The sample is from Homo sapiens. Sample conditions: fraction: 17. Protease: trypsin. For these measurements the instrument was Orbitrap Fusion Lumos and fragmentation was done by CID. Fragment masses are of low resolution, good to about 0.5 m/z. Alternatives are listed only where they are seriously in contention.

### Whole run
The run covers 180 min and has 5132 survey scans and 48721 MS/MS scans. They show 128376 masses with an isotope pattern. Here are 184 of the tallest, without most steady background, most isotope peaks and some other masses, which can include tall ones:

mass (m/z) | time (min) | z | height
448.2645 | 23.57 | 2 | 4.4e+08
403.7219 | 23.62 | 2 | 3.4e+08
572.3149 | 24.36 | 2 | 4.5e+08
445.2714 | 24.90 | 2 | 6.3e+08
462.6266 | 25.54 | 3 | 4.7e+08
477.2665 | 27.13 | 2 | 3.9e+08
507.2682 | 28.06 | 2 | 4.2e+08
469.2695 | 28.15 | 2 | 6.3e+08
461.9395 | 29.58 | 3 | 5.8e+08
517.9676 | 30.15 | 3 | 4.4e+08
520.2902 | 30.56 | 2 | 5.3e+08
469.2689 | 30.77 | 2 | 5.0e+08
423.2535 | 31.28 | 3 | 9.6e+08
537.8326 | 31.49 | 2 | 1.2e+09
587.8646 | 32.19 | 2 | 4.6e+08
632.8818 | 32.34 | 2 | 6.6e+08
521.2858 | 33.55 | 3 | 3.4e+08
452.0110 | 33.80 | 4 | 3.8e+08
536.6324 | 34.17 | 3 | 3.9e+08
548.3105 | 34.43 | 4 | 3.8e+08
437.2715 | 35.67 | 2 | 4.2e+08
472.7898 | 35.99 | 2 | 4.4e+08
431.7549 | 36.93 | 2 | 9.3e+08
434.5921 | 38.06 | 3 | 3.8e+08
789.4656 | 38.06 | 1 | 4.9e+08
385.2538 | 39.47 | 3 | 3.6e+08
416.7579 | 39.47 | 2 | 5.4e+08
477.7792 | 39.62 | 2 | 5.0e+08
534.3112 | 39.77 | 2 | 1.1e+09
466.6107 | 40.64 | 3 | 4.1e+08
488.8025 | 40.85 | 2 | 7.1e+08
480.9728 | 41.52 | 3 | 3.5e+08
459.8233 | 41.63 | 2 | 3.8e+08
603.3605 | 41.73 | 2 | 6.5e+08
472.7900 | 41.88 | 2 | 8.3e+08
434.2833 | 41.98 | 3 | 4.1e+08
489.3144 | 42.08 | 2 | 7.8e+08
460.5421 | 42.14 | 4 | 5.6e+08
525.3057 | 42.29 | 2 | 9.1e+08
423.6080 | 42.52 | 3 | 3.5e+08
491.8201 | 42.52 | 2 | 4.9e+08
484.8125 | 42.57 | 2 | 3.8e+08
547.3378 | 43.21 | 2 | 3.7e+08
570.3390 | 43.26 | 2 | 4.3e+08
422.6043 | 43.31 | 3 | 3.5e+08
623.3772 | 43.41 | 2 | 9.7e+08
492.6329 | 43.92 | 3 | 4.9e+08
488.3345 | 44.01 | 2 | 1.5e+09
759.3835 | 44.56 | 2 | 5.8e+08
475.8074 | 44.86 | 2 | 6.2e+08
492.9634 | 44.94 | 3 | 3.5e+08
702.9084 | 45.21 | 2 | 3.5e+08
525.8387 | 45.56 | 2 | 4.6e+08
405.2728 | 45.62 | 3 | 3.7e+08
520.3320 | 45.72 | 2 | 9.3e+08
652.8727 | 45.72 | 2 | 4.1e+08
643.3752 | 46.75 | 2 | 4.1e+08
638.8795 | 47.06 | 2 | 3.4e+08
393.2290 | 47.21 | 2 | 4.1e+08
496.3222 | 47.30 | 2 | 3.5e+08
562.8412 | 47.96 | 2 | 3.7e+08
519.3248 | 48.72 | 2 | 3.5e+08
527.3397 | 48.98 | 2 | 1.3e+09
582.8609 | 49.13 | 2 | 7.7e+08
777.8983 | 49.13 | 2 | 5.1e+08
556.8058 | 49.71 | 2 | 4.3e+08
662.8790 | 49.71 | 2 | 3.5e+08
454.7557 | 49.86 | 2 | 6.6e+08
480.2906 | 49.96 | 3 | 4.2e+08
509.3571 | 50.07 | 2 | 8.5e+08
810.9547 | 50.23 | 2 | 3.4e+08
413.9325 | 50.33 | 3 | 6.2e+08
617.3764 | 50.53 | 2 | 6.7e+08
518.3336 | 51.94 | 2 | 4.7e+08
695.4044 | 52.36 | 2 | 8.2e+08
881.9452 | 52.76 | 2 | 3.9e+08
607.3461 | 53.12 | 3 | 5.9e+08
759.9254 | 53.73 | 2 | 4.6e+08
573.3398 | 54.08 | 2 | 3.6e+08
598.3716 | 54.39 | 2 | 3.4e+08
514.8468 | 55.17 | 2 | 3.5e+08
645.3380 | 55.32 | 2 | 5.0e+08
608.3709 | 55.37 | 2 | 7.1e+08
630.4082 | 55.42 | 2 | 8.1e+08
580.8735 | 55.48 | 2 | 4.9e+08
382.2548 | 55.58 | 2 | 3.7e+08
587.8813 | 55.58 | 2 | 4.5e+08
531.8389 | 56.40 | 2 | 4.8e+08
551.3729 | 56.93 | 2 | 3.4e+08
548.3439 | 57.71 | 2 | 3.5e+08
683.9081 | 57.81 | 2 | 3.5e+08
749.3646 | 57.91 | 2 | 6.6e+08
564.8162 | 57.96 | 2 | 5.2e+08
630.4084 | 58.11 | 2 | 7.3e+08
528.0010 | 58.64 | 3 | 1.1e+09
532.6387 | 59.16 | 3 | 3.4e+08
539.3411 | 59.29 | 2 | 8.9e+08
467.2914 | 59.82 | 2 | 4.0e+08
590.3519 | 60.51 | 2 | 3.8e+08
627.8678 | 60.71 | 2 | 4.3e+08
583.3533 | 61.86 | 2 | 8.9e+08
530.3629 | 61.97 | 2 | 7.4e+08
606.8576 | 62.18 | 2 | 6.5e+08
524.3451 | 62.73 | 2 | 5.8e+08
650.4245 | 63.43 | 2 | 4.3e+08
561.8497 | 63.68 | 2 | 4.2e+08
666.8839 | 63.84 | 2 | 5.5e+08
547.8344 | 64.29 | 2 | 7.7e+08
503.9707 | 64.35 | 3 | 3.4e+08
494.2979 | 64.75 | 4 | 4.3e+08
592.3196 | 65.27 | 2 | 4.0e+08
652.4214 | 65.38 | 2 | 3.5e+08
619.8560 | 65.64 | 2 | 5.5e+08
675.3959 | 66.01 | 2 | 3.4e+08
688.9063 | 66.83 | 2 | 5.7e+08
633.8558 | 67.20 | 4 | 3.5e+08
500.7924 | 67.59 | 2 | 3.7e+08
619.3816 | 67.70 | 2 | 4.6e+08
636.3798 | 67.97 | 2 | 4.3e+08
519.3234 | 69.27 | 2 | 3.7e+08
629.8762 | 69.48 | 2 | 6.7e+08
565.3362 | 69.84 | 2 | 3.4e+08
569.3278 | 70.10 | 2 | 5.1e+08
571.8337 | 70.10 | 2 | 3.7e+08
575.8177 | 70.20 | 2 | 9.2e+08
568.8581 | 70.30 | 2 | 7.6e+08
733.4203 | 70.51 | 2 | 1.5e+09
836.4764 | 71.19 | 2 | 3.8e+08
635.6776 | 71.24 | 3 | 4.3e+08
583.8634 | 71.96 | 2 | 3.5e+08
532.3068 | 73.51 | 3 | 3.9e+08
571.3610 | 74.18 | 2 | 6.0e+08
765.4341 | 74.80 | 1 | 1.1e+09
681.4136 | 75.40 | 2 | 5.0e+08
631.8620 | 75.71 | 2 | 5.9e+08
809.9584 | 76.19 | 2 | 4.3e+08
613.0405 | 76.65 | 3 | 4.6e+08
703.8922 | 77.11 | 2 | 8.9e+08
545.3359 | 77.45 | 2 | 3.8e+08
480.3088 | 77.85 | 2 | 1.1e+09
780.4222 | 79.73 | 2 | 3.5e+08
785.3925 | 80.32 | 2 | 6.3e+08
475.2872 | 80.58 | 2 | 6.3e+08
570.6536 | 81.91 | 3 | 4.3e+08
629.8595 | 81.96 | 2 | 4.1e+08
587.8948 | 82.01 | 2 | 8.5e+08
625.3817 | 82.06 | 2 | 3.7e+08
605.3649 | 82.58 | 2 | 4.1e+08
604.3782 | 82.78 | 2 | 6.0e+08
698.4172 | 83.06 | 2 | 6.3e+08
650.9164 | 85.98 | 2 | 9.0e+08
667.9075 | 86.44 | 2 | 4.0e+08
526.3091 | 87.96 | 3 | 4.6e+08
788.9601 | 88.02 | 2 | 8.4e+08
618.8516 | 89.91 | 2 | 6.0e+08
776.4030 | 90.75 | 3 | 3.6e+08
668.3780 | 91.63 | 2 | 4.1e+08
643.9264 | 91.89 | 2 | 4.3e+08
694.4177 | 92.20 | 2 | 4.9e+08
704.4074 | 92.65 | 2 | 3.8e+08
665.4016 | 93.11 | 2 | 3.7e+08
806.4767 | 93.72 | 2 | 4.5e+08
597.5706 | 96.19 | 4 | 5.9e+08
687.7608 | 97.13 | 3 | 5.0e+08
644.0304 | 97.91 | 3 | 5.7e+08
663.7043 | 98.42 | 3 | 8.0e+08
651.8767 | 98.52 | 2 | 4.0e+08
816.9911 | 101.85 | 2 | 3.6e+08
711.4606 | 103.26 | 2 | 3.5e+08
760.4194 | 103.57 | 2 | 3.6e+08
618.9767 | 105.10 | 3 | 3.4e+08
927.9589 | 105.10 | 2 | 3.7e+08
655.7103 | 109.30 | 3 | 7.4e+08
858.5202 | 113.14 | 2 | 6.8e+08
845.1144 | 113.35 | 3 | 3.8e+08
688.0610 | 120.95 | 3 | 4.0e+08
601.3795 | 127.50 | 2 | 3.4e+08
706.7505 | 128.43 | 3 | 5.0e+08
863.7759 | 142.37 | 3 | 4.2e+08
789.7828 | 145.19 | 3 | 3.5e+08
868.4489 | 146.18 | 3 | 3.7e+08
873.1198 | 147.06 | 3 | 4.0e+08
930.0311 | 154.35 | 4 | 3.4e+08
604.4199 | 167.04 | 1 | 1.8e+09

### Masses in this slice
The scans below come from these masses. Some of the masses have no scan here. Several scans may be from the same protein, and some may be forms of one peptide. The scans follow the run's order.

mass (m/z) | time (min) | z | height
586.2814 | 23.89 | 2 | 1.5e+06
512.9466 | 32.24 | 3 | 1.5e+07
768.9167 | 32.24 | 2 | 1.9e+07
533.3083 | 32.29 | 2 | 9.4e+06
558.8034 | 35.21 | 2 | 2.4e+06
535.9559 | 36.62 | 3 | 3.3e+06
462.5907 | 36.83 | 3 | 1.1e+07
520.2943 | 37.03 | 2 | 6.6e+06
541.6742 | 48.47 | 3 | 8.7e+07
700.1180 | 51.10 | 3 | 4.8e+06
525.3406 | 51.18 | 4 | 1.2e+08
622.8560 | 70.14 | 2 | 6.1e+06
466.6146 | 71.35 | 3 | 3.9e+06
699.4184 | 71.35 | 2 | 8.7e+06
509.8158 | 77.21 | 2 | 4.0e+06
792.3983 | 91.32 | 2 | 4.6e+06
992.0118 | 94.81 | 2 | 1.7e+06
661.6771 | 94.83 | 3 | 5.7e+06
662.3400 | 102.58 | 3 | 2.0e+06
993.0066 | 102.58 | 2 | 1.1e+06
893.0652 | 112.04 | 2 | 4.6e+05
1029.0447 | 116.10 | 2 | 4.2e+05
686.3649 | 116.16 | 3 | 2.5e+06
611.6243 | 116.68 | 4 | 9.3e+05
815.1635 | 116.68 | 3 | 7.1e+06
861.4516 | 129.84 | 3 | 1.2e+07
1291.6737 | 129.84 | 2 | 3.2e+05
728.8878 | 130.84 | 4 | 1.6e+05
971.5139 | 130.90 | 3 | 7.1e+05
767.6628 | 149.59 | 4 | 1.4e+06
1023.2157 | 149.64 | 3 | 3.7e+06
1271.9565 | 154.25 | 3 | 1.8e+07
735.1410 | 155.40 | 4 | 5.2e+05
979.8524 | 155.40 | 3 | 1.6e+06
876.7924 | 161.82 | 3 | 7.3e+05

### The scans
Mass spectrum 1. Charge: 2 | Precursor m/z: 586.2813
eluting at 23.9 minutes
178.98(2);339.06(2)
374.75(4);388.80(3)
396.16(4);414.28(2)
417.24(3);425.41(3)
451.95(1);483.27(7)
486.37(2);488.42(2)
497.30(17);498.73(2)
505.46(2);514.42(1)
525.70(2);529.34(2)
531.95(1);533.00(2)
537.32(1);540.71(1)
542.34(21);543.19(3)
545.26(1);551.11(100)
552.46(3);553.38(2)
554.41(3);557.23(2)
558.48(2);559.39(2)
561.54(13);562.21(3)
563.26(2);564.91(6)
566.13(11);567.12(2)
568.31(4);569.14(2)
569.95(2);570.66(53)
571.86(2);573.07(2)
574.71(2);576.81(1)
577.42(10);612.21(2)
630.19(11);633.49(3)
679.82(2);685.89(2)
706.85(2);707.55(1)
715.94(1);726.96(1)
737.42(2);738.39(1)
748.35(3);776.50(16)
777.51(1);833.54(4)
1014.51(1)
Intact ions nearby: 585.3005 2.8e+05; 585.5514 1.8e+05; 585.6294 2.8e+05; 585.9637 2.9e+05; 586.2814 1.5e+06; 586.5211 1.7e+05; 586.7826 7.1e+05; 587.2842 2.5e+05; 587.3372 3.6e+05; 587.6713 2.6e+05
Leading candidate: (+229.16)-ALQPHGC(+57.02)C(+57.02), probability 99%
Protein: Uroporphyrinogen-III synthase (Mgu, P10746)
Peak assignments:
y1	178.98
y2	339.06
y3	396.16
b2	414.28
b7++	497.30
b3	542.34
b3 isotope	543.19
parent-H2O++	577.42
y5-H2O	612.21
y5	630.19
b5	776.50
b5 isotope	777.51
b6	833.54

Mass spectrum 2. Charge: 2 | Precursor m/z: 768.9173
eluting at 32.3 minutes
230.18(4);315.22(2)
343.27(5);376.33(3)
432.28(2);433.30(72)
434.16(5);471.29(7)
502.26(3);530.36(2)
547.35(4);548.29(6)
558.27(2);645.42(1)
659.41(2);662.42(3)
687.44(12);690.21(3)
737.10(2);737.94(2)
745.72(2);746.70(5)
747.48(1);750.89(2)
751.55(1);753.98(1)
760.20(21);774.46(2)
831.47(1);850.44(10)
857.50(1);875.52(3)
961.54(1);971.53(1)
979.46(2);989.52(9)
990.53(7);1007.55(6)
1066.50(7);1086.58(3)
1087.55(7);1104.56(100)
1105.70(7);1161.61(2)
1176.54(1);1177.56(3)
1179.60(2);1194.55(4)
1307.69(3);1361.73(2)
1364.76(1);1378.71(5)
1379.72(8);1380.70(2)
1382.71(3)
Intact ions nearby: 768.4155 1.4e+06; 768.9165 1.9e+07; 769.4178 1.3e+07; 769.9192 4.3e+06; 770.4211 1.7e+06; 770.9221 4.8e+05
Leading candidate: (+229.16)-LQSESTNN(+0.98)GK(+229.16), probability 99%
Protein: Exosome RNA helicase MTR4 (MTREX, P42285)
Peak assignments:
a1	315.22
b1	343.27
y1	376.33
y2	433.30
y2 isotope	434.16
b2	471.29
y3	548.29
b3	558.27
a4	659.41
y4	662.42
b4	687.44
parent-H2O++	760.20
b5	774.46
y6	850.44
b6-H2O	857.50
b6	875.52
b7-H2O	971.53
y7	979.46
b7	989.52
b7 isotope	990.53
y8	1066.50
b8-H2O	1086.58
b8-NH3	1087.55
b8	1104.56
b8 isotope	1105.70
b9	1161.61
y9-H2O	1176.54
y9-NH3	1177.56
y9	1194.55

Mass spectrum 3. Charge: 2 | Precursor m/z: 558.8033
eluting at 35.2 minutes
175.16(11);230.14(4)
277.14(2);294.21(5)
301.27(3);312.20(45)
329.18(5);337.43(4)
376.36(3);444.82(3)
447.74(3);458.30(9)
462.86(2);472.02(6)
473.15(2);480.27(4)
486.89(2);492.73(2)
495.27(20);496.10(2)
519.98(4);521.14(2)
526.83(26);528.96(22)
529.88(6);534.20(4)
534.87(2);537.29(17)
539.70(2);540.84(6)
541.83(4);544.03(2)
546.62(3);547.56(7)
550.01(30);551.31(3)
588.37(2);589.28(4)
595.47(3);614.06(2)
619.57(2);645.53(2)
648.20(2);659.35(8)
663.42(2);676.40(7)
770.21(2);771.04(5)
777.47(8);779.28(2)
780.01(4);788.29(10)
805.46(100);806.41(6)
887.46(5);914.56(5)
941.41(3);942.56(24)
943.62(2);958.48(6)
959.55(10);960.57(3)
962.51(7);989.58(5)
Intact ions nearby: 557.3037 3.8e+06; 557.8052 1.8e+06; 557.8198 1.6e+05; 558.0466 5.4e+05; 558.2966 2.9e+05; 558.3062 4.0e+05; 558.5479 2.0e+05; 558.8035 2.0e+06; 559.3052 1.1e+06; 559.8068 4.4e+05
Leading candidate: (+229.16)-VEAFEHR, probability 99%
Protein: Exosome RNA helicase MTR4 (MTREX, P42285)
Peak assignments:
y1	175.16
y2-H2O	294.21
a1	301.27
y2	312.20
b1	329.18
b2	458.30
parent-H2O++	550.01
y4	588.37
y5	659.35
b4	676.40
a5	777.47
y6	788.29
b5	805.46
b5 isotope	806.41
a6	914.56
b6	942.56
b6 isotope	943.62

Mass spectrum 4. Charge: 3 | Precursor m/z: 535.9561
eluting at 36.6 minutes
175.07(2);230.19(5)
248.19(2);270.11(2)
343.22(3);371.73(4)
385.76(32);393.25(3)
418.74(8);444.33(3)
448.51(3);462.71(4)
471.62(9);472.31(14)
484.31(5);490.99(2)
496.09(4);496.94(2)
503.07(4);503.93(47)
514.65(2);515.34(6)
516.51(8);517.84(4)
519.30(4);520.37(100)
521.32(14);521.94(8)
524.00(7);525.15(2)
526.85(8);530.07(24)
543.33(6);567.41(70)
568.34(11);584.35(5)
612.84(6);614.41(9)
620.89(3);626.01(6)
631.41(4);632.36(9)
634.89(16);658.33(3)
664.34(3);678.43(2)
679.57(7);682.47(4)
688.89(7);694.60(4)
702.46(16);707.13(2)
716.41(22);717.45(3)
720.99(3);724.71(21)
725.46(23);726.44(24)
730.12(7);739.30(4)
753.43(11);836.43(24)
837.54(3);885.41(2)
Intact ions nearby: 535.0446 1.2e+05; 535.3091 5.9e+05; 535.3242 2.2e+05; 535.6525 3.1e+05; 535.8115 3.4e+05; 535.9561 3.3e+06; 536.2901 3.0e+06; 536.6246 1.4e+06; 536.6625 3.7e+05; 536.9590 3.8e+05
Leading candidate: (+229.16)-LEAARPGDAGTYR, probability 99%
Protein: Immunoglobulin superfamily member 8 (IGSF8, Q969P0)
Peak assignments:
y1	175.07
b1	343.22
b5++	385.76
y8++	418.74
a2	444.33
b2	472.31
a3	515.34
b8++	520.37
parent-H2O+++	530.07
b3	543.33
y5	567.41
y5 isotope	568.34
b10++	584.35
b4	614.41
y12++	632.36
b11++	634.89
y6	682.47
b12++	716.41
y7	739.30
b5-NH3	753.43
y8	836.43
y8 isotope	837.54

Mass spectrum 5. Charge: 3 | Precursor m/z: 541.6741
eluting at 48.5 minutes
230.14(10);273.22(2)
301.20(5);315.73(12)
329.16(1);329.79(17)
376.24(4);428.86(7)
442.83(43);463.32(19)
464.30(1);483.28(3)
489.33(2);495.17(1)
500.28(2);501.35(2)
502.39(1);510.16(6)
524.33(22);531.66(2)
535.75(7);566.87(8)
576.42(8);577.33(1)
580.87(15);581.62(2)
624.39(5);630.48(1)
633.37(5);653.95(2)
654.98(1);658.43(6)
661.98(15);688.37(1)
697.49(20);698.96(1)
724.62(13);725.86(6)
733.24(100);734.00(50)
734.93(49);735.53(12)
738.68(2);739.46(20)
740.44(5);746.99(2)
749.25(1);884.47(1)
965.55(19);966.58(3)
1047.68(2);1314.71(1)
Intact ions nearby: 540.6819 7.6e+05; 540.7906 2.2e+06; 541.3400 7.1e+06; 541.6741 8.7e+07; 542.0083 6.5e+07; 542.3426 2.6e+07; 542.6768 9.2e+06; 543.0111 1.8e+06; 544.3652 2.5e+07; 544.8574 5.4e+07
Leading candidate: (+229.16)-AK(+229.16)PEYISK(+229.16), probability 99%
Protein: Nucleolar GTP-binding protein 2 (GNL2, Q13823)
Peak assignments:
b1	301.20
b2++	329.79
y1	376.24
b4++	442.83
y2	463.32
y2 isotope	464.30
y6++	483.28
b5++	524.33
parent-H2O+++	535.75
y3	576.42
y3 isotope	577.33
b6++	580.87
b7++	624.39
b2	658.43
y7++	661.98
y4	739.46
y4 isotope	740.44
y6	965.55
y6 isotope	966.58

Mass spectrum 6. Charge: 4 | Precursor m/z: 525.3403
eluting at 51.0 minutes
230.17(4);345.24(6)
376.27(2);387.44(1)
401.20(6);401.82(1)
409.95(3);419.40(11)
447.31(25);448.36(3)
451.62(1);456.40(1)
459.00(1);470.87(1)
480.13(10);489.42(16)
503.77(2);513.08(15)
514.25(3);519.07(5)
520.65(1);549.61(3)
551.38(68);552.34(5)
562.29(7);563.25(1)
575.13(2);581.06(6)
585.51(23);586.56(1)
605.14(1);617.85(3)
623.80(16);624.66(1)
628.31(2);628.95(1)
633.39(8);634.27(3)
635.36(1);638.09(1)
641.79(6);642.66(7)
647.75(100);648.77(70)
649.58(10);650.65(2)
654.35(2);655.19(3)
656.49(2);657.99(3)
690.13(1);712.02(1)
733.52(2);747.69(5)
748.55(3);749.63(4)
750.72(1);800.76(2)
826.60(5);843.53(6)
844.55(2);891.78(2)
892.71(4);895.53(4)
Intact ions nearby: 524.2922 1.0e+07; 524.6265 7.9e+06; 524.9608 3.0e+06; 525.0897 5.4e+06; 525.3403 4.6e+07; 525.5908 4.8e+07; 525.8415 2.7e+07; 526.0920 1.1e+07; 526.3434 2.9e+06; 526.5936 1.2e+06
Leading candidate: (+229.16)-DVK(+229.16)PK(+229.16)PIADAK(+229.16), probability 99%
Protein: Microtubule-associated protein 4 (MAP4, P27816)
Peak assignments:
b1	345.24
y1	376.27
b5+++	419.40
y2	447.31
y2 isotope	448.36
b7+++	489.42
b8+++	513.08
b9+++	551.38
y3	562.29
y3 isotope	563.25
y10+++	585.51
y4	633.39
y4 isotope	634.27
y6	843.53
y6 isotope	844.55

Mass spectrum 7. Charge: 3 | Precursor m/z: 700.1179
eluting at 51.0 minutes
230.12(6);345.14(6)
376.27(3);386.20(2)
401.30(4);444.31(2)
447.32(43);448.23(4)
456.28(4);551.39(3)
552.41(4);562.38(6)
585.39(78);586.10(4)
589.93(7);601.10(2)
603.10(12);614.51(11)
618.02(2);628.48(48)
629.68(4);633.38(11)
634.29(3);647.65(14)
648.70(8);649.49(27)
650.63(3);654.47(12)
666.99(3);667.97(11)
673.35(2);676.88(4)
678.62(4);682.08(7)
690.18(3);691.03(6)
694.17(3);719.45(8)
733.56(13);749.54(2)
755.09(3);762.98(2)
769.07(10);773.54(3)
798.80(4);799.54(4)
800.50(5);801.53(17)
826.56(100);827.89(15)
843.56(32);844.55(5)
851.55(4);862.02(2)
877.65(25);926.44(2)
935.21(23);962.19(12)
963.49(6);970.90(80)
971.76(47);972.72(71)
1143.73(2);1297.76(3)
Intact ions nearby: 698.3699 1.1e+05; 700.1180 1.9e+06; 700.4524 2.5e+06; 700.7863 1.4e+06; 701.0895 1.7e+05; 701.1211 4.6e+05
The same neutral mass as scan 6, at another charge and at about the same time. Recurring here: that scan's b1, y1, y2, y3, y4, y6 and y10+++.
Leading candidate: (+229.16)-DVK(+229.16)PK(+229.16)PIADAK(+229.16), probability 99%
Protein: Microtubule-associated protein 4 (MAP4, P27816)
Peak assignments:
b1	345.14
y1	376.27
b2	444.31
y2	447.32
y2 isotope	448.23
y3	562.38
y10+++	585.39
y7++	601.10
b5++	628.48
y4	633.38
y4 isotope	634.29
y8++	649.49
b6-H2O++	667.97
b6++	676.88
b7++	733.56
b8++	769.07
a3	773.54
b3	801.53
b9++	826.56
y9++	827.89
y6	843.56
y6 isotope	844.55
b10++	862.02
y10++	877.65
y8	1297.76

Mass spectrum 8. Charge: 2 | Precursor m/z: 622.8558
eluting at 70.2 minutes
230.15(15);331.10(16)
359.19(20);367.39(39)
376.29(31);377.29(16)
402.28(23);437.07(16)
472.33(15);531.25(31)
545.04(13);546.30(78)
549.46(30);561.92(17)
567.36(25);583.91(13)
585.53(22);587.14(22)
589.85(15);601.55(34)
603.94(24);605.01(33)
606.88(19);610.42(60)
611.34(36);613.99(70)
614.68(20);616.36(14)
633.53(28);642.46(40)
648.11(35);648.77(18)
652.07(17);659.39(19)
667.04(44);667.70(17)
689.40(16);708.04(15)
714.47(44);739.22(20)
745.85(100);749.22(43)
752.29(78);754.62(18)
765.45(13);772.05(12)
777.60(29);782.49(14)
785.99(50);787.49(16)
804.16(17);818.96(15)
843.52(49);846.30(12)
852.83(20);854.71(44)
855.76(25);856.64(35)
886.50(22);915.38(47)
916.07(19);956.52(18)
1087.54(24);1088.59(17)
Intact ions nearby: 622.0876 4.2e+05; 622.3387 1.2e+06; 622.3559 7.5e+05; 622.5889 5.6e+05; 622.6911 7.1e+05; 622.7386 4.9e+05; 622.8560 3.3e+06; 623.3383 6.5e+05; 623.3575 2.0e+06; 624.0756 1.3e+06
Leading candidate: (+229.16)-ELIEELNR, probability 98%
Protein: Mastermind-like protein 1 (MAML1, Q92585)
Peak assignments:
a1 or y5++	331.10
b1	359.19
y3	402.28
b2	472.33
y4	531.25
b3-H2O	567.36
b3	585.53
parent-H2O++	613.99
b4	714.47
b5	843.52
y7	886.50
b6	956.52

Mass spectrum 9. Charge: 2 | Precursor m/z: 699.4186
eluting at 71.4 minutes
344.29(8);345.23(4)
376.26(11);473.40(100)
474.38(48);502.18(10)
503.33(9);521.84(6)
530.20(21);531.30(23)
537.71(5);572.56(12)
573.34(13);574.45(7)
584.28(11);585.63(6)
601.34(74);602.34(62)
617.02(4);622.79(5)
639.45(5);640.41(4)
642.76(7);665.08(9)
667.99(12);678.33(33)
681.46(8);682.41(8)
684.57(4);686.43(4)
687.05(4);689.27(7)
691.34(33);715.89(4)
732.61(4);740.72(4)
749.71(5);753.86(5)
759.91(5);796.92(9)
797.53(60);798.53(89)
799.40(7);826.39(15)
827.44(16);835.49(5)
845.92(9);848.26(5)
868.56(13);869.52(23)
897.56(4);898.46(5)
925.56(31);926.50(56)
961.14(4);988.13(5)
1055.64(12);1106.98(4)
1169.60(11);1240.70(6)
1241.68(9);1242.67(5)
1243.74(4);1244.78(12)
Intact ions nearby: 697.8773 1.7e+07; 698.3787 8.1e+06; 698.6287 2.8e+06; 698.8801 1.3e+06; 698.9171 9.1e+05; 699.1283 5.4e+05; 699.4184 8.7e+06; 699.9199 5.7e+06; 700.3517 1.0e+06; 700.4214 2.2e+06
Leading candidate: (+229.16)-NWAPQVPK(+229.16), probability 99%
Protein: Up-regulator of cell proliferation (URGCP, Q8TCY9)
Peak assignments:
b1	344.29
y1	376.26
y2	473.40
a2	502.18
b2	530.20
y3	572.56
a3	573.34
b3-NH3	584.28
b3	601.34
b4-NH3	681.46
parent-NH3++	691.34
y5	797.53
b5	826.39
y6	868.56
a6	897.56
b6	925.56

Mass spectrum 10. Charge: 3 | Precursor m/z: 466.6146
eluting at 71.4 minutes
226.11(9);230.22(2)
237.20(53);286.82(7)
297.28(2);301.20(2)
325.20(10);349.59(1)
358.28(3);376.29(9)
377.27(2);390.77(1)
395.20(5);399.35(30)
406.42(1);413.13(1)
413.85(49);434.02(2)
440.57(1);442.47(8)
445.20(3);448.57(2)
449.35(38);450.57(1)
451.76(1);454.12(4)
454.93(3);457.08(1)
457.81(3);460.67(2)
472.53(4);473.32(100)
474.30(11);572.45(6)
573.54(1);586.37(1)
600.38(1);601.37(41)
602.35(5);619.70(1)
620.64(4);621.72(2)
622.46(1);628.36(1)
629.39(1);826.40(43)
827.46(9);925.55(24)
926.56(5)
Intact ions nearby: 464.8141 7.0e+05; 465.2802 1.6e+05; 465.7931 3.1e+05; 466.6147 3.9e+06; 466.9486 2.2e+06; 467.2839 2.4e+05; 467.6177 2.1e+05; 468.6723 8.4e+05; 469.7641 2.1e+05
The same neutral mass as scan 9, at another charge and at about the same time. Recurring here: scan 9's b3, b5, b6, y1, y2 and y3.
Leading candidate: (+229.16)-NWAPQVPK(+229.16), probability 98%
Protein: Up-regulator of cell proliferation (URGCP, Q8TCY9)
Peak assignments:
y2++	237.20
y3++	286.82
b3++	301.20
y1-H2O	358.28
y1	376.29
y1 isotope	377.27
y5++	399.35
b5++	413.85
y2	473.32
y2 isotope	474.30
y3	572.45
y3 isotope	573.54
b3	601.37
b3 isotope	602.35
b5	826.40
b5 isotope	827.46
b6	925.55
b6 isotope	926.56

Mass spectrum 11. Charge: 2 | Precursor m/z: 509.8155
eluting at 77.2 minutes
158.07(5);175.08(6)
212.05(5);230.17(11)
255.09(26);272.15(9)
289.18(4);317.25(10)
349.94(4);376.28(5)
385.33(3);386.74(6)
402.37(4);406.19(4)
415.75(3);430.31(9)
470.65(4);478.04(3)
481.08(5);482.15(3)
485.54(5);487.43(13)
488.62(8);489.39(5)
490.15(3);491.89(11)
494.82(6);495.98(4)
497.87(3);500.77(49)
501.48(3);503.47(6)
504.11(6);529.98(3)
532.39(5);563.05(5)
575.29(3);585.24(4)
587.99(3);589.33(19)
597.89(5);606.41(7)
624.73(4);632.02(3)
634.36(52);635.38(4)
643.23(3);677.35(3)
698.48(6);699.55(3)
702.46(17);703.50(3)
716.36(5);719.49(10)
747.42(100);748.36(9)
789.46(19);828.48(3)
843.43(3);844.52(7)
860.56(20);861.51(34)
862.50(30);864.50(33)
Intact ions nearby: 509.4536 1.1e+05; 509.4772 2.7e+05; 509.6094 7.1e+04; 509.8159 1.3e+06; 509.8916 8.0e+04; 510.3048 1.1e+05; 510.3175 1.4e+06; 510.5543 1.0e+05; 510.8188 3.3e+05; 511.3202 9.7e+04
Leading candidate: (+229.16)-SLGFLPR, probability 99%
Protein: Large ribosomal subunit protein uL3 (RPL3, P39023)
Peak assignments:
y1-NH3	158.07
y1	175.08
y2-NH3	255.09
y2	272.15
a1	289.18
b1	317.25
y3	385.33
a2	402.37
b2	430.31
b3	487.43
parent-H2O++	500.77
y4	532.39
y5	589.33
a4	606.41
b4	634.36
b4 isotope	635.38
y6	702.46
y6 isotope	703.50
a5	719.49
b5	747.42
b5 isotope	748.36
b6	844.52

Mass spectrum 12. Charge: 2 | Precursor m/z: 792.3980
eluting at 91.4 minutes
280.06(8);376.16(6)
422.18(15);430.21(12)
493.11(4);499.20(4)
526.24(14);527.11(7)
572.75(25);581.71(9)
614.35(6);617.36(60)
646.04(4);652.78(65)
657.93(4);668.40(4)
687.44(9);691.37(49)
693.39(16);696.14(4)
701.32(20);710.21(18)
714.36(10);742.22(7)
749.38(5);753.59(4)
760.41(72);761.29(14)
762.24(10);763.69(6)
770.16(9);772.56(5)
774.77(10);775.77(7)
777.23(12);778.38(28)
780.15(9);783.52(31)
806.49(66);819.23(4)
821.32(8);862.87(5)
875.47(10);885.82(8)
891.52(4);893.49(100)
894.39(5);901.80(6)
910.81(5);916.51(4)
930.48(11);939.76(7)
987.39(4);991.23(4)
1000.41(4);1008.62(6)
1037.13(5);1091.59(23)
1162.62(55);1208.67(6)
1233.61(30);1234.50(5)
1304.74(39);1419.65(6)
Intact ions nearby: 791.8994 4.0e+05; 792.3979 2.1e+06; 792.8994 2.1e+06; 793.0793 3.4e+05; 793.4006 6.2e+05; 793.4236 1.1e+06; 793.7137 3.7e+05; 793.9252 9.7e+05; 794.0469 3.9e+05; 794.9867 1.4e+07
Leading candidate: (+229.16)-NGYELSPTAAANF, probability 99%
Protein: Proteasome subunit beta type-2 (PSMB2, P49721)
Peak assignments:
y2	280.06
y4	422.18
y7	691.37
b4	693.39
y8	778.38
parent-H2O++	783.52
b5	806.49
b6-H2O	875.47
y9	891.52
b6	893.49
b6 isotope	894.39
b8	1091.59
b9	1162.62
b10	1233.61
b10 isotope	1234.50
b11	1304.74

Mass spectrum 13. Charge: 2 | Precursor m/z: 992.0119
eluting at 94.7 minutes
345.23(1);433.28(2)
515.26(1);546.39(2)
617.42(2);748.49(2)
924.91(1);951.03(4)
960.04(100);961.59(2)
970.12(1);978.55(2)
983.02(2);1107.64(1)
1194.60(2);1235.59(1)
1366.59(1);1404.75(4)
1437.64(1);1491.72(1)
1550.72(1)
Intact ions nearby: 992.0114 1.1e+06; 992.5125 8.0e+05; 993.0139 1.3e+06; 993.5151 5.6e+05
Leading candidate: (+229.16)-DM(+15.99)SPLSETEMALGK(+229.16), probability 99%
Protein: Microtubule-associated protein 4 (MAP4, P27816)
Peak assignments:
b1	345.23
y2	433.28
y3	546.39
y4	617.42
y5	748.49
y7-NH3	961.59
parent-H2O++	983.02
b9	1235.59
b10	1366.59
y11	1404.75
b11	1437.64
b12	1550.72

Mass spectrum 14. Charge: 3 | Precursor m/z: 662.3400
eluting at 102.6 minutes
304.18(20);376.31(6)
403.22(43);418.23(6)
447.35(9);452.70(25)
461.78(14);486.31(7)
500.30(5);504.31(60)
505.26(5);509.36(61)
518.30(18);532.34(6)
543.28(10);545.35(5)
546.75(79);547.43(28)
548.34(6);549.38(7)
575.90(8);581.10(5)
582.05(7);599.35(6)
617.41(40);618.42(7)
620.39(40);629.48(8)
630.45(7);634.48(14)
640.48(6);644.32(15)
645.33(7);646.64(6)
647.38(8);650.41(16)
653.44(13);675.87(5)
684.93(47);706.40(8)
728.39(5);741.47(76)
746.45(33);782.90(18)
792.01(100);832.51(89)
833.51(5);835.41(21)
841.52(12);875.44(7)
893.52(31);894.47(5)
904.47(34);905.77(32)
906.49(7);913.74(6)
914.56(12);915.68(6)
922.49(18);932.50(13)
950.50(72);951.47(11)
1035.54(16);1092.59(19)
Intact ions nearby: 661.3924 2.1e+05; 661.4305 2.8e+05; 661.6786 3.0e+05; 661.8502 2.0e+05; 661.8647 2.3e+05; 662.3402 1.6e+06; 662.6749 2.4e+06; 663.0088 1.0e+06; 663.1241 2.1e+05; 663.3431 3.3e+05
Leading candidate: (+229.16)-SPEYESLGFELTVER, probability 99%
Protein: Cytosolic purine 5'-nucleotidase (NT5C2, P49902)
Peak assignments:
y2	304.18
y3	403.22
y7++	447.35
b6++	461.78
y4-H2O	486.31
y4	504.31
y4 isotope	505.26
b7-H2O++	509.36
b7++	518.30
y9++	532.34
b3	543.28
b8++	546.75
y10++	575.90
y5-H2O	599.35
y5	617.41
y5 isotope	618.42
b9++	620.39
y11++	640.48
b10-H2O++	675.87
b10++	684.93
b4	706.40
y6-H2O	728.39
b11++	741.47
y6	746.45
b12-H2O++	782.90
b12++	792.01
b13-H2O++	832.51
b5	835.41
b13++	841.52
y7-H2O	875.44
y7	893.52
b6-H2O	904.47
b14++	905.77
b6	922.49
y8-H2O	932.50
y8	950.50
y8 isotope	951.47
b7	1035.54
b8	1092.59

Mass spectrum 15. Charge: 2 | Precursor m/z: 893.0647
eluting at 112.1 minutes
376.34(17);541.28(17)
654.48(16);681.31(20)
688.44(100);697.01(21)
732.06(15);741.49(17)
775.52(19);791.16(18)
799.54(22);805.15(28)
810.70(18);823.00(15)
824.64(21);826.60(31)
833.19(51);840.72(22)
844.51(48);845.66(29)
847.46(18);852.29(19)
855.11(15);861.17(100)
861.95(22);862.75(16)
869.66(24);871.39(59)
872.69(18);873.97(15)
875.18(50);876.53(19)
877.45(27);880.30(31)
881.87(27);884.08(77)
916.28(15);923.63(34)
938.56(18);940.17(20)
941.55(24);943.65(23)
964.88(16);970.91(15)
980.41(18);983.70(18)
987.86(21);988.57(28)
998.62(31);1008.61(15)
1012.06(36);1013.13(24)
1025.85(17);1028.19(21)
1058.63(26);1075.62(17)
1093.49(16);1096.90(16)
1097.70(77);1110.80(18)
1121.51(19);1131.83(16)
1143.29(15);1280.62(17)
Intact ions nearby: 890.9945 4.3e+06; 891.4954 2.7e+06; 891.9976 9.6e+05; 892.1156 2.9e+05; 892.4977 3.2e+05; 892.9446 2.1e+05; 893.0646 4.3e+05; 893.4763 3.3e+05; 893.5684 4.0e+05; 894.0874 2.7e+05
Leading candidate: (+229.16)-LVVLSTVGVPGTGK(+229.16), probability 99%
Protein: Up-regulator of cell proliferation (URGCP, Q8TCY9)
Peak assignments:
y1	376.34
b3	541.28
b4	654.48
y5	688.44
b5	741.49
b6-H2O	824.64
y7	844.51
y7 isotope	845.66
parent-H2O++	884.08
b7-H2O	923.63
b7	941.55
y8	943.65
b8	998.62
b9	1097.70

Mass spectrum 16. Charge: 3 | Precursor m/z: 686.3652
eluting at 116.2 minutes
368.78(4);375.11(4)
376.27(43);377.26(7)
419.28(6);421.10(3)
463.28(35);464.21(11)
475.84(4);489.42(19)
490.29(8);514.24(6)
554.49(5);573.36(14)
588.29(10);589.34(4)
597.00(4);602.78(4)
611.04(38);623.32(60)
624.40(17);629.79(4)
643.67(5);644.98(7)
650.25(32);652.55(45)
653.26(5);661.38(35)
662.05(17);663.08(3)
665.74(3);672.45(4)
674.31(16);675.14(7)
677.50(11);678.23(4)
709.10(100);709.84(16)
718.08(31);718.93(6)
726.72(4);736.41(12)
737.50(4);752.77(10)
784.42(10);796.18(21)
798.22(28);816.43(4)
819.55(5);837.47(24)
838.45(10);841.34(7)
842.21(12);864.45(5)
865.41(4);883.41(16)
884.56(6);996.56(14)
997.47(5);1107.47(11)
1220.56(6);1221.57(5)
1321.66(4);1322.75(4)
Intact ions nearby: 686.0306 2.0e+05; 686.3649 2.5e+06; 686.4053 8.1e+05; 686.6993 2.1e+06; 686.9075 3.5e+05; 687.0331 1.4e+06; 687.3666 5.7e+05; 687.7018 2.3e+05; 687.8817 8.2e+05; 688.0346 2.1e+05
Leading candidate: (+229.16)-LFC(+57.02)DVDQITLC(+57.02)SK(+229.16), probability 99%
Protein: Probable E3 ubiquitin-protein ligase TRIML2 (TRIML2, Q8N7C3)
Peak assignments:
y4++	368.78
y1	376.27
y1 isotope	377.26
y5++	419.28
y2	463.28
y2 isotope	464.21
y6++	475.84
b7++	554.49
y8-H2O++	588.29
b8++	611.04
y3	623.32
y3 isotope	624.40
b3	650.25
b9-H2O++	652.55
b9++	661.38
b10-H2O++	709.10
b10++	718.08
y4	736.41
y4 isotope	737.50
y11++	784.42
b11++	798.22
y5	837.47
y5 isotope	838.45
b12++	841.34
b5	864.45
b7	1107.47
b8	1220.56
b8 isotope	1221.57
b9	1321.66

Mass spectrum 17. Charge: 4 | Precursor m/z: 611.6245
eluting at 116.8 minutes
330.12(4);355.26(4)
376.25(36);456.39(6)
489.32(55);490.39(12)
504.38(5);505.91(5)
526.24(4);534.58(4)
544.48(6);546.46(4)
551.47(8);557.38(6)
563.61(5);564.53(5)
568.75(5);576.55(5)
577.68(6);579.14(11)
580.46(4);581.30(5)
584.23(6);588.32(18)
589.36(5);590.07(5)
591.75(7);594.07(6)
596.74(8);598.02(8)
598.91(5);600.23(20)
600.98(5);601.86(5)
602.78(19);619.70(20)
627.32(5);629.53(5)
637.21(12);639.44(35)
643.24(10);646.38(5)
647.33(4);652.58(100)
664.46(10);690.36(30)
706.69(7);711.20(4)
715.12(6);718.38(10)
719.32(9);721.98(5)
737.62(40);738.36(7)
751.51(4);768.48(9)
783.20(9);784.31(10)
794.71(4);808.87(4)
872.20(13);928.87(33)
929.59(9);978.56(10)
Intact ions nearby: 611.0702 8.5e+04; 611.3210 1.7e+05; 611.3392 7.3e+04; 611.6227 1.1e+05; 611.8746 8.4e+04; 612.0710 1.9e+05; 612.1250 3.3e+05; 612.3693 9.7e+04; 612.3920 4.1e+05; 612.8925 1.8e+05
Leading candidate: (+229.16)-IEDYGLK(+229.16)PVPGDLVLK(+229.16), probability 99%
Protein: Pseudouridylate synthase 7 homolog (PUS7, Q96PZ0)
Peak assignments:
y1	376.25
y2	489.32
y2 isotope	490.39
y3	588.32
y3 isotope	589.36
y13+++	619.70
b7++	639.44
b9++	737.62
b12++	872.20
b13++ or y13++	928.87

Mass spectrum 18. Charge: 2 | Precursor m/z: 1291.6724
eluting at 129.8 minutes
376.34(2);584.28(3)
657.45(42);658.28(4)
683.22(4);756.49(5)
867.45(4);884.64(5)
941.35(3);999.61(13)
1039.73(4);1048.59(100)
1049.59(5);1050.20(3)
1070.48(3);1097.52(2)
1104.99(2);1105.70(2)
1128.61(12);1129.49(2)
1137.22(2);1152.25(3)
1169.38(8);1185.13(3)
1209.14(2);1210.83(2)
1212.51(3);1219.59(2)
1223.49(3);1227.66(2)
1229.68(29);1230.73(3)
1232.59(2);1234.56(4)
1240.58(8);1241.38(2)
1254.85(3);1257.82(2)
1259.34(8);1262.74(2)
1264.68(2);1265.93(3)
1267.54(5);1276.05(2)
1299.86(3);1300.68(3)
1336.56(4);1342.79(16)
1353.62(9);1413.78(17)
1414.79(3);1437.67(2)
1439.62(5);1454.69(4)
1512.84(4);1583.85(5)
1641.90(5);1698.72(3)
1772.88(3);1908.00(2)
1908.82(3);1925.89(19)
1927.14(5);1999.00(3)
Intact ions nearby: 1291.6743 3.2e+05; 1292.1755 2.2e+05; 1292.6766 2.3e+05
Leading candidate: NVC(+57.02)LPPEMEVALTEDQVPALK(+229.16), probability 99%
Protein: Microtubule-associated protein 4 (MAP4, P27816)
Peak assignments:
y1	376.34
b5	584.28
y4	657.45
y4 isotope	658.28
y5	756.49
y6-NH3	867.45
y6	884.64
b8	941.35
y7	999.61
y17++	1048.59
b9	1070.48
y18++	1104.99
y8	1128.61
y8 isotope	1129.49
b10	1169.38
y19++	1185.13
b11-NH3	1223.49
y9	1229.68
y9 isotope	1230.73
y20++	1234.56
b11	1240.58
b11 isotope	1241.38
b12-NH3	1336.56
y10	1342.79
b12	1353.62
y11	1413.78
y11 isotope	1414.79
b13-NH3	1437.67
b13	1454.69
y12	1512.84
b14	1583.85
y13	1641.90
b15	1698.72
y14	1772.88
b17-H2O	1908.00
b17	1925.89
y16	1999.00

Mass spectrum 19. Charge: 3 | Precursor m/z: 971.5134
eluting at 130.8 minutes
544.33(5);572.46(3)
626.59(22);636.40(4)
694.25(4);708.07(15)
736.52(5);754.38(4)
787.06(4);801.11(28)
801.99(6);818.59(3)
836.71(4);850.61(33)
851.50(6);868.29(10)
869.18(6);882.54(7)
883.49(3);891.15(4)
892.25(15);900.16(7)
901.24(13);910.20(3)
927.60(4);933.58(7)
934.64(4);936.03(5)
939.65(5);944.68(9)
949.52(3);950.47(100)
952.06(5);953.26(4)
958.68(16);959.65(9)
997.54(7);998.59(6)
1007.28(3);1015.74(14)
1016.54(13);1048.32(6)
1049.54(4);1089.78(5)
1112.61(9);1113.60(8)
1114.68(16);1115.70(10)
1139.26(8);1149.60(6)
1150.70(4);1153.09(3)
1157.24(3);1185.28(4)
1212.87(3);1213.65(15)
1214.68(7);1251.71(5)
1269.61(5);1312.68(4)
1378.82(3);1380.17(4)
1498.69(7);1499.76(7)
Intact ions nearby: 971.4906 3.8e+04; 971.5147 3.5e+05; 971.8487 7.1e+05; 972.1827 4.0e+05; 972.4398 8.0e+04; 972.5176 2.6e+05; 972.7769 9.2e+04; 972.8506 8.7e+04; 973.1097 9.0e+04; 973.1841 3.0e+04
Leading candidate: (+229.16)-SINPLGGFVHYGEVTN(+0.98)DFVM(+15.99)LK(+229.16), probability 98%
Protein: Large ribosomal subunit protein uL3 (RPL3, P39023)
Peak assignments:
b3	544.33
b10++	626.59
y3	636.40
b11++	708.07
b5	754.38
b13++	801.11
b14++	850.61
y5	882.54
y5 isotope	883.49
b15-H2O++	892.25
y13++	900.16
b15++	901.24
b16-NH3++	950.47
b16++	958.68
b8 or b17++	1015.74
y7	1112.61
y7 isotope	1113.60
b9	1114.68
b9 isotope	1115.70
b19++	1139.26
y19++	1185.28
y8	1213.65
y8 isotope	1214.68
b10	1251.71
y9	1312.68
y11	1498.69
y11 isotope	1499.76

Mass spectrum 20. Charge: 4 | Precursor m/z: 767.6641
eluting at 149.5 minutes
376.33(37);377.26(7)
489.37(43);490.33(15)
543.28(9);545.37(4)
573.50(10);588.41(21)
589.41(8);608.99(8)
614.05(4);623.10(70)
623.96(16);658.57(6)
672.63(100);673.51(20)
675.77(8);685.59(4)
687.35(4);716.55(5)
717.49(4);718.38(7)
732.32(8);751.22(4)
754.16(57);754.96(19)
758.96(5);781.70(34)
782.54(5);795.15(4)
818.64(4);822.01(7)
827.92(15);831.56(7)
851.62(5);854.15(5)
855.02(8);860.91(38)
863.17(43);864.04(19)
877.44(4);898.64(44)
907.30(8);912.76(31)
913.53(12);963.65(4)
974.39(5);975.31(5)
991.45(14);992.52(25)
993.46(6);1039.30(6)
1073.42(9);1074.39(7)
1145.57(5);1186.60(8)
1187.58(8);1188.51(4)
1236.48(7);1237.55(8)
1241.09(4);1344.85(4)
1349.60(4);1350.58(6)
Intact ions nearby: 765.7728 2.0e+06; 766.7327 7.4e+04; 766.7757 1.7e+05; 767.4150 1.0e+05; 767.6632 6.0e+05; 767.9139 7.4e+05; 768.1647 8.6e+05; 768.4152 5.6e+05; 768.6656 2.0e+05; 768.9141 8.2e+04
Leading candidate: (+229.16)-IFLIDC(+57.02)PGVVYPSEDSETDIVLK(+229.16), probability 99%
Protein: Nucleolar GTP-binding protein 2 (GNL2, Q13823)
Peak assignments:
y1	376.33
y1 isotope	377.26
y2	489.37
b8++	573.50
y3	588.41
y3 isotope	589.41
b9++	623.10
b10++	672.63
b4	716.55
b11++	754.16
y12++	781.70
b5	831.56
y13++	863.17
y14++	912.76
b6	991.45
y17++	1039.30
b8	1145.57

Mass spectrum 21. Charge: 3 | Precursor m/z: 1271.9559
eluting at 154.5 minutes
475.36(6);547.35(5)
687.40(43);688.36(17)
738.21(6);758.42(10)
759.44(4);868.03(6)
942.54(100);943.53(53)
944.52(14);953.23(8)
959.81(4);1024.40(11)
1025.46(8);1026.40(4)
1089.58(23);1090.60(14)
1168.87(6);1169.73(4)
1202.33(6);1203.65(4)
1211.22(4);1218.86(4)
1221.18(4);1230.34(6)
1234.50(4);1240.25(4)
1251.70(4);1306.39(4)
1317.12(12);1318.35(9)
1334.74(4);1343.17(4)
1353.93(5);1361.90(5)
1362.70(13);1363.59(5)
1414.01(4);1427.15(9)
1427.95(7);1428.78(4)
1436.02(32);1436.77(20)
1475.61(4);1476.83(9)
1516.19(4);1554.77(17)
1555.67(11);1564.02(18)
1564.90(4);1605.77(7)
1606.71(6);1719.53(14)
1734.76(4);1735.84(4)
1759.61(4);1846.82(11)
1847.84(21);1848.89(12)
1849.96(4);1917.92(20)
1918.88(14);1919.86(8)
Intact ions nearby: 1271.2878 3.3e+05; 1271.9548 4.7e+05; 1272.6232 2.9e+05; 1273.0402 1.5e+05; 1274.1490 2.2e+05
Leading candidate: unknown

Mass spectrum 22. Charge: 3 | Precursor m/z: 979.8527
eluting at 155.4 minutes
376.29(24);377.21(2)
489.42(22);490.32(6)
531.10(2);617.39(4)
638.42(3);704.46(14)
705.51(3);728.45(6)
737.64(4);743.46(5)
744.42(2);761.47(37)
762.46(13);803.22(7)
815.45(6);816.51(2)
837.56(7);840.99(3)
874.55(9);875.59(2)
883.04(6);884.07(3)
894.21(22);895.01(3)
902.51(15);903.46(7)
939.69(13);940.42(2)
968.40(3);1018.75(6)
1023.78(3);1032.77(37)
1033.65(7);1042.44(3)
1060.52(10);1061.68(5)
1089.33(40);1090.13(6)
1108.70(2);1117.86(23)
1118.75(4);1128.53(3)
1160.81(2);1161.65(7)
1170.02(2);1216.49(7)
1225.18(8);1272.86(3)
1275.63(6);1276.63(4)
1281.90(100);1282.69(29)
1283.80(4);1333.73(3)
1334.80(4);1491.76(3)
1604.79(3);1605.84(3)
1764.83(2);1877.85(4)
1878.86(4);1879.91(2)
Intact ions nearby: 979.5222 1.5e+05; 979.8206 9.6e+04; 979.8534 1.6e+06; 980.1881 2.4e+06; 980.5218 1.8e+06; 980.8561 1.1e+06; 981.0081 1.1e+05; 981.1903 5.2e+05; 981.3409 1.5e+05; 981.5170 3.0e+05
Leading candidate: (+229.16)-AAEGGLSSPEFSELC(+57.02)IWLGSQIK(+229.16), probability 99%
Protein: Protein FAM98B (FAM98B, Q52LJ0)
Peak assignments:
y1	376.29
y1 isotope	377.21
y2	489.42
y2 isotope	490.32
y3	617.39
b11++	638.42
y4	704.46
y4 isotope	705.51
b6	728.45
y5-H2O	743.46
y5	761.47
y5 isotope	762.46
b7	815.45
b7 isotope	816.51
y6	874.55
y6 isotope	875.59
b15++	883.04
b8	902.51
b8 isotope	903.46
b16++	939.69
y15++	1018.75
b17++	1032.77
y7	1060.52
y7 isotope	1061.68
b18++	1089.33
b19-H2O++	1108.70
b19++	1117.86
b10	1128.53
b21++	1225.18
b11	1275.63
b11 isotope	1276.63
b22++	1281.90
y9	1333.73
b13	1491.76
b14	1604.79
b14 isotope	1605.84
b15	1764.83
b16	1877.85
b16 isotope	1878.86

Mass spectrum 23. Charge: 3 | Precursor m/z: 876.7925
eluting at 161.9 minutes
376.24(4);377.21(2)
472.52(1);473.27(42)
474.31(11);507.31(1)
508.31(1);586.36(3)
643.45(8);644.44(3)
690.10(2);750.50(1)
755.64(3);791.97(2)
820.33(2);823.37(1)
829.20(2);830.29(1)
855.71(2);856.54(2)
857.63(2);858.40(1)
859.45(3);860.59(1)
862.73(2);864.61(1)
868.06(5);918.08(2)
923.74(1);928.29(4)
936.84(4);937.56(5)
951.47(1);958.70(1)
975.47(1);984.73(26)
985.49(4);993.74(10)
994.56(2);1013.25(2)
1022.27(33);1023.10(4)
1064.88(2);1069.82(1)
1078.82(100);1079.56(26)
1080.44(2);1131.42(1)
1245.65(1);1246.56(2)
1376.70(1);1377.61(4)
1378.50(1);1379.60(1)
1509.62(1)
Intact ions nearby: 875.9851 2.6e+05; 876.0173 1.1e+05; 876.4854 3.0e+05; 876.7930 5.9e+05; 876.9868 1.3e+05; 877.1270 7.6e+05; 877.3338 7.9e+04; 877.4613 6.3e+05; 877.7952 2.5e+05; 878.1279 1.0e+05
Leading candidate: (+229.16)-N(+0.98)SEVYQEVQAMFDTLGIPK(+229.16), probability 70% / (+229.16)-NSEVYQ(+0.98)EVQAMFDTLGIPK(+229.16), probability 15%
Protein: Protein FAM98B (FAM98B, Q52LJ0)
Peak assignments under the best match:
y1	376.24
y2	473.27
y2 isotope	474.31
y3	586.36
y4	643.45
y4 isotope	644.44
b14++	936.84
y15++ or b15-H2O++	984.73
b15++	993.74
b16++	1022.27
b17++	1078.82
b11	1509.62

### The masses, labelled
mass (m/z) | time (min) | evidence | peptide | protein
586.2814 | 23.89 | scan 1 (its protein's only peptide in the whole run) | (+229.16)-ALQPHGC(+57.02)C(+57.02) | Mgu (rests on one peptide)
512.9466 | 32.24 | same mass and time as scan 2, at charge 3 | (+229.16)-LQSESTNN(+0.98)GK(+229.16) | MTREX
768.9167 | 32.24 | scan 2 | (+229.16)-LQSESTNN(+0.98)GK(+229.16) | MTREX
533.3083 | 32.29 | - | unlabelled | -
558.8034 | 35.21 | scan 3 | (+229.16)-VEAFEHR | MTREX
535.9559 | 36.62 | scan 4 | (+229.16)-LEAARPGDAGTYR | IGSF8
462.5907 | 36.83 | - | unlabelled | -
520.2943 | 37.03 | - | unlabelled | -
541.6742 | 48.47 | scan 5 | (+229.16)-AK(+229.16)PEYISK(+229.16) | GNL2
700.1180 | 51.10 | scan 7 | (+229.16)-DVK(+229.16)PK(+229.16)PIADAK(+229.16) | MAP4
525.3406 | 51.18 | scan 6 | (+229.16)-DVK(+229.16)PK(+229.16)PIADAK(+229.16) | MAP4
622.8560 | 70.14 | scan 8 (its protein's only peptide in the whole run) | (+229.16)-ELIEELNR | MAML1 (rests on one peptide)
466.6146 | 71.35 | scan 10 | (+229.16)-NWAPQVPK(+229.16) | URGCP
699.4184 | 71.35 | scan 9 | (+229.16)-NWAPQVPK(+229.16) | URGCP
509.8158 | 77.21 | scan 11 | (+229.16)-SLGFLPR | RPL3
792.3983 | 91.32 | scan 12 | (+229.16)-NGYELSPTAAANF | PSMB2
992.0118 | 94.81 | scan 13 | (+229.16)-DM(+15.99)SPLSETEMALGK(+229.16) | MAP4
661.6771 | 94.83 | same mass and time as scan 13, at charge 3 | (+229.16)-DM(+15.99)SPLSETEMALGK(+229.16) | MAP4
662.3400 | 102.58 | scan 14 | (+229.16)-SPEYESLGFELTVER | NT5C2
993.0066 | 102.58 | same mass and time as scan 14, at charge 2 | (+229.16)-SPEYESLGFELTVER | NT5C2
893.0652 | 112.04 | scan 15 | (+229.16)-LVVLSTVGVPGTGK(+229.16) | URGCP
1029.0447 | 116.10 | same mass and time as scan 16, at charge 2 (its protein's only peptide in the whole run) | (+229.16)-LFC(+57.02)DVDQITLC(+57.02)SK(+229.16) | TRIML2 (rests on one peptide)
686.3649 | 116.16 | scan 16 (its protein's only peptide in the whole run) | (+229.16)-LFC(+57.02)DVDQITLC(+57.02)SK(+229.16) | TRIML2 (rests on one peptide)
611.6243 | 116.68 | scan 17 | (+229.16)-IEDYGLK(+229.16)PVPGDLVLK(+229.16) | PUS7
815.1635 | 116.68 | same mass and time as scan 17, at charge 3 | (+229.16)-IEDYGLK(+229.16)PVPGDLVLK(+229.16) | PUS7
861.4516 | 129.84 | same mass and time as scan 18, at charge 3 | NVC(+57.02)LPPEMEVALTEDQVPALK(+229.16) | MAP4
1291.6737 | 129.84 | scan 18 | NVC(+57.02)LPPEMEVALTEDQVPALK(+229.16) | MAP4
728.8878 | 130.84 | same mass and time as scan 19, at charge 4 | (+229.16)-SINPLGGFVHYGEVTN(+0.98)DFVM(+15.99)LK(+229.16) | RPL3
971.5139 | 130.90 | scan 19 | (+229.16)-SINPLGGFVHYGEVTN(+0.98)DFVM(+15.99)LK(+229.16) | RPL3
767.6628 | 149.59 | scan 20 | (+229.16)-IFLIDC(+57.02)PGVVYPSEDSETDIVLK(+229.16) | GNL2
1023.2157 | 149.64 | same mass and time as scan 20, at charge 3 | (+229.16)-IFLIDC(+57.02)PGVVYPSEDSETDIVLK(+229.16) | GNL2
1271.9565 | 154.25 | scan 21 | unlabelled | -
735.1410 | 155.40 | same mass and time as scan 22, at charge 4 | (+229.16)-AAEGGLSSPEFSELC(+57.02)IWLGSQIK(+229.16) | FAM98B
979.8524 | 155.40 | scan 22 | (+229.16)-AAEGGLSSPEFSELC(+57.02)IWLGSQIK(+229.16) | FAM98B
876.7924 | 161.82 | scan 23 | (+229.16)-N(+0.98)SEVYQEVQAMFDTLGIPK(+229.16) (site uncertain) | FAM98B

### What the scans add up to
- Scans 2 and 3: 2 peptides of Exosome RNA helicase MTR4 (MTREX, P42285). These scans cover residues 52-61 and 797-803 of its 1042 residues.
- Scans 5 and 20: 2 peptides of Nucleolar GTP-binding protein 2 (GNL2, Q13823). These scans cover residues 357-379 and 401-408 of its 731 residues.
- Scans 6, 7, 13 and 18: 3 peptides of Microtubule-associated protein 4 (MAP4, P27816). These scans cover residues 505-518, 533-553 and 770-780 of its 1152 residues.
- Scans 9, 10 and 15: 2 peptides of Up-regulator of cell proliferation (URGCP, Q8TCY9). These scans cover residues 105-112 and 692-705 of its 931 residues.
- Scans 11 and 19: 2 peptides of Large ribosomal subunit protein uL3 (RPL3, P39023). These scans cover residues 13-19 and 313-334 of its 403 residues.
- Scans 22 and 23: 2 peptides of Protein FAM98B (FAM98B, Q52LJ0). These scans cover residues 38-60 and 143-161 of its 433 residues.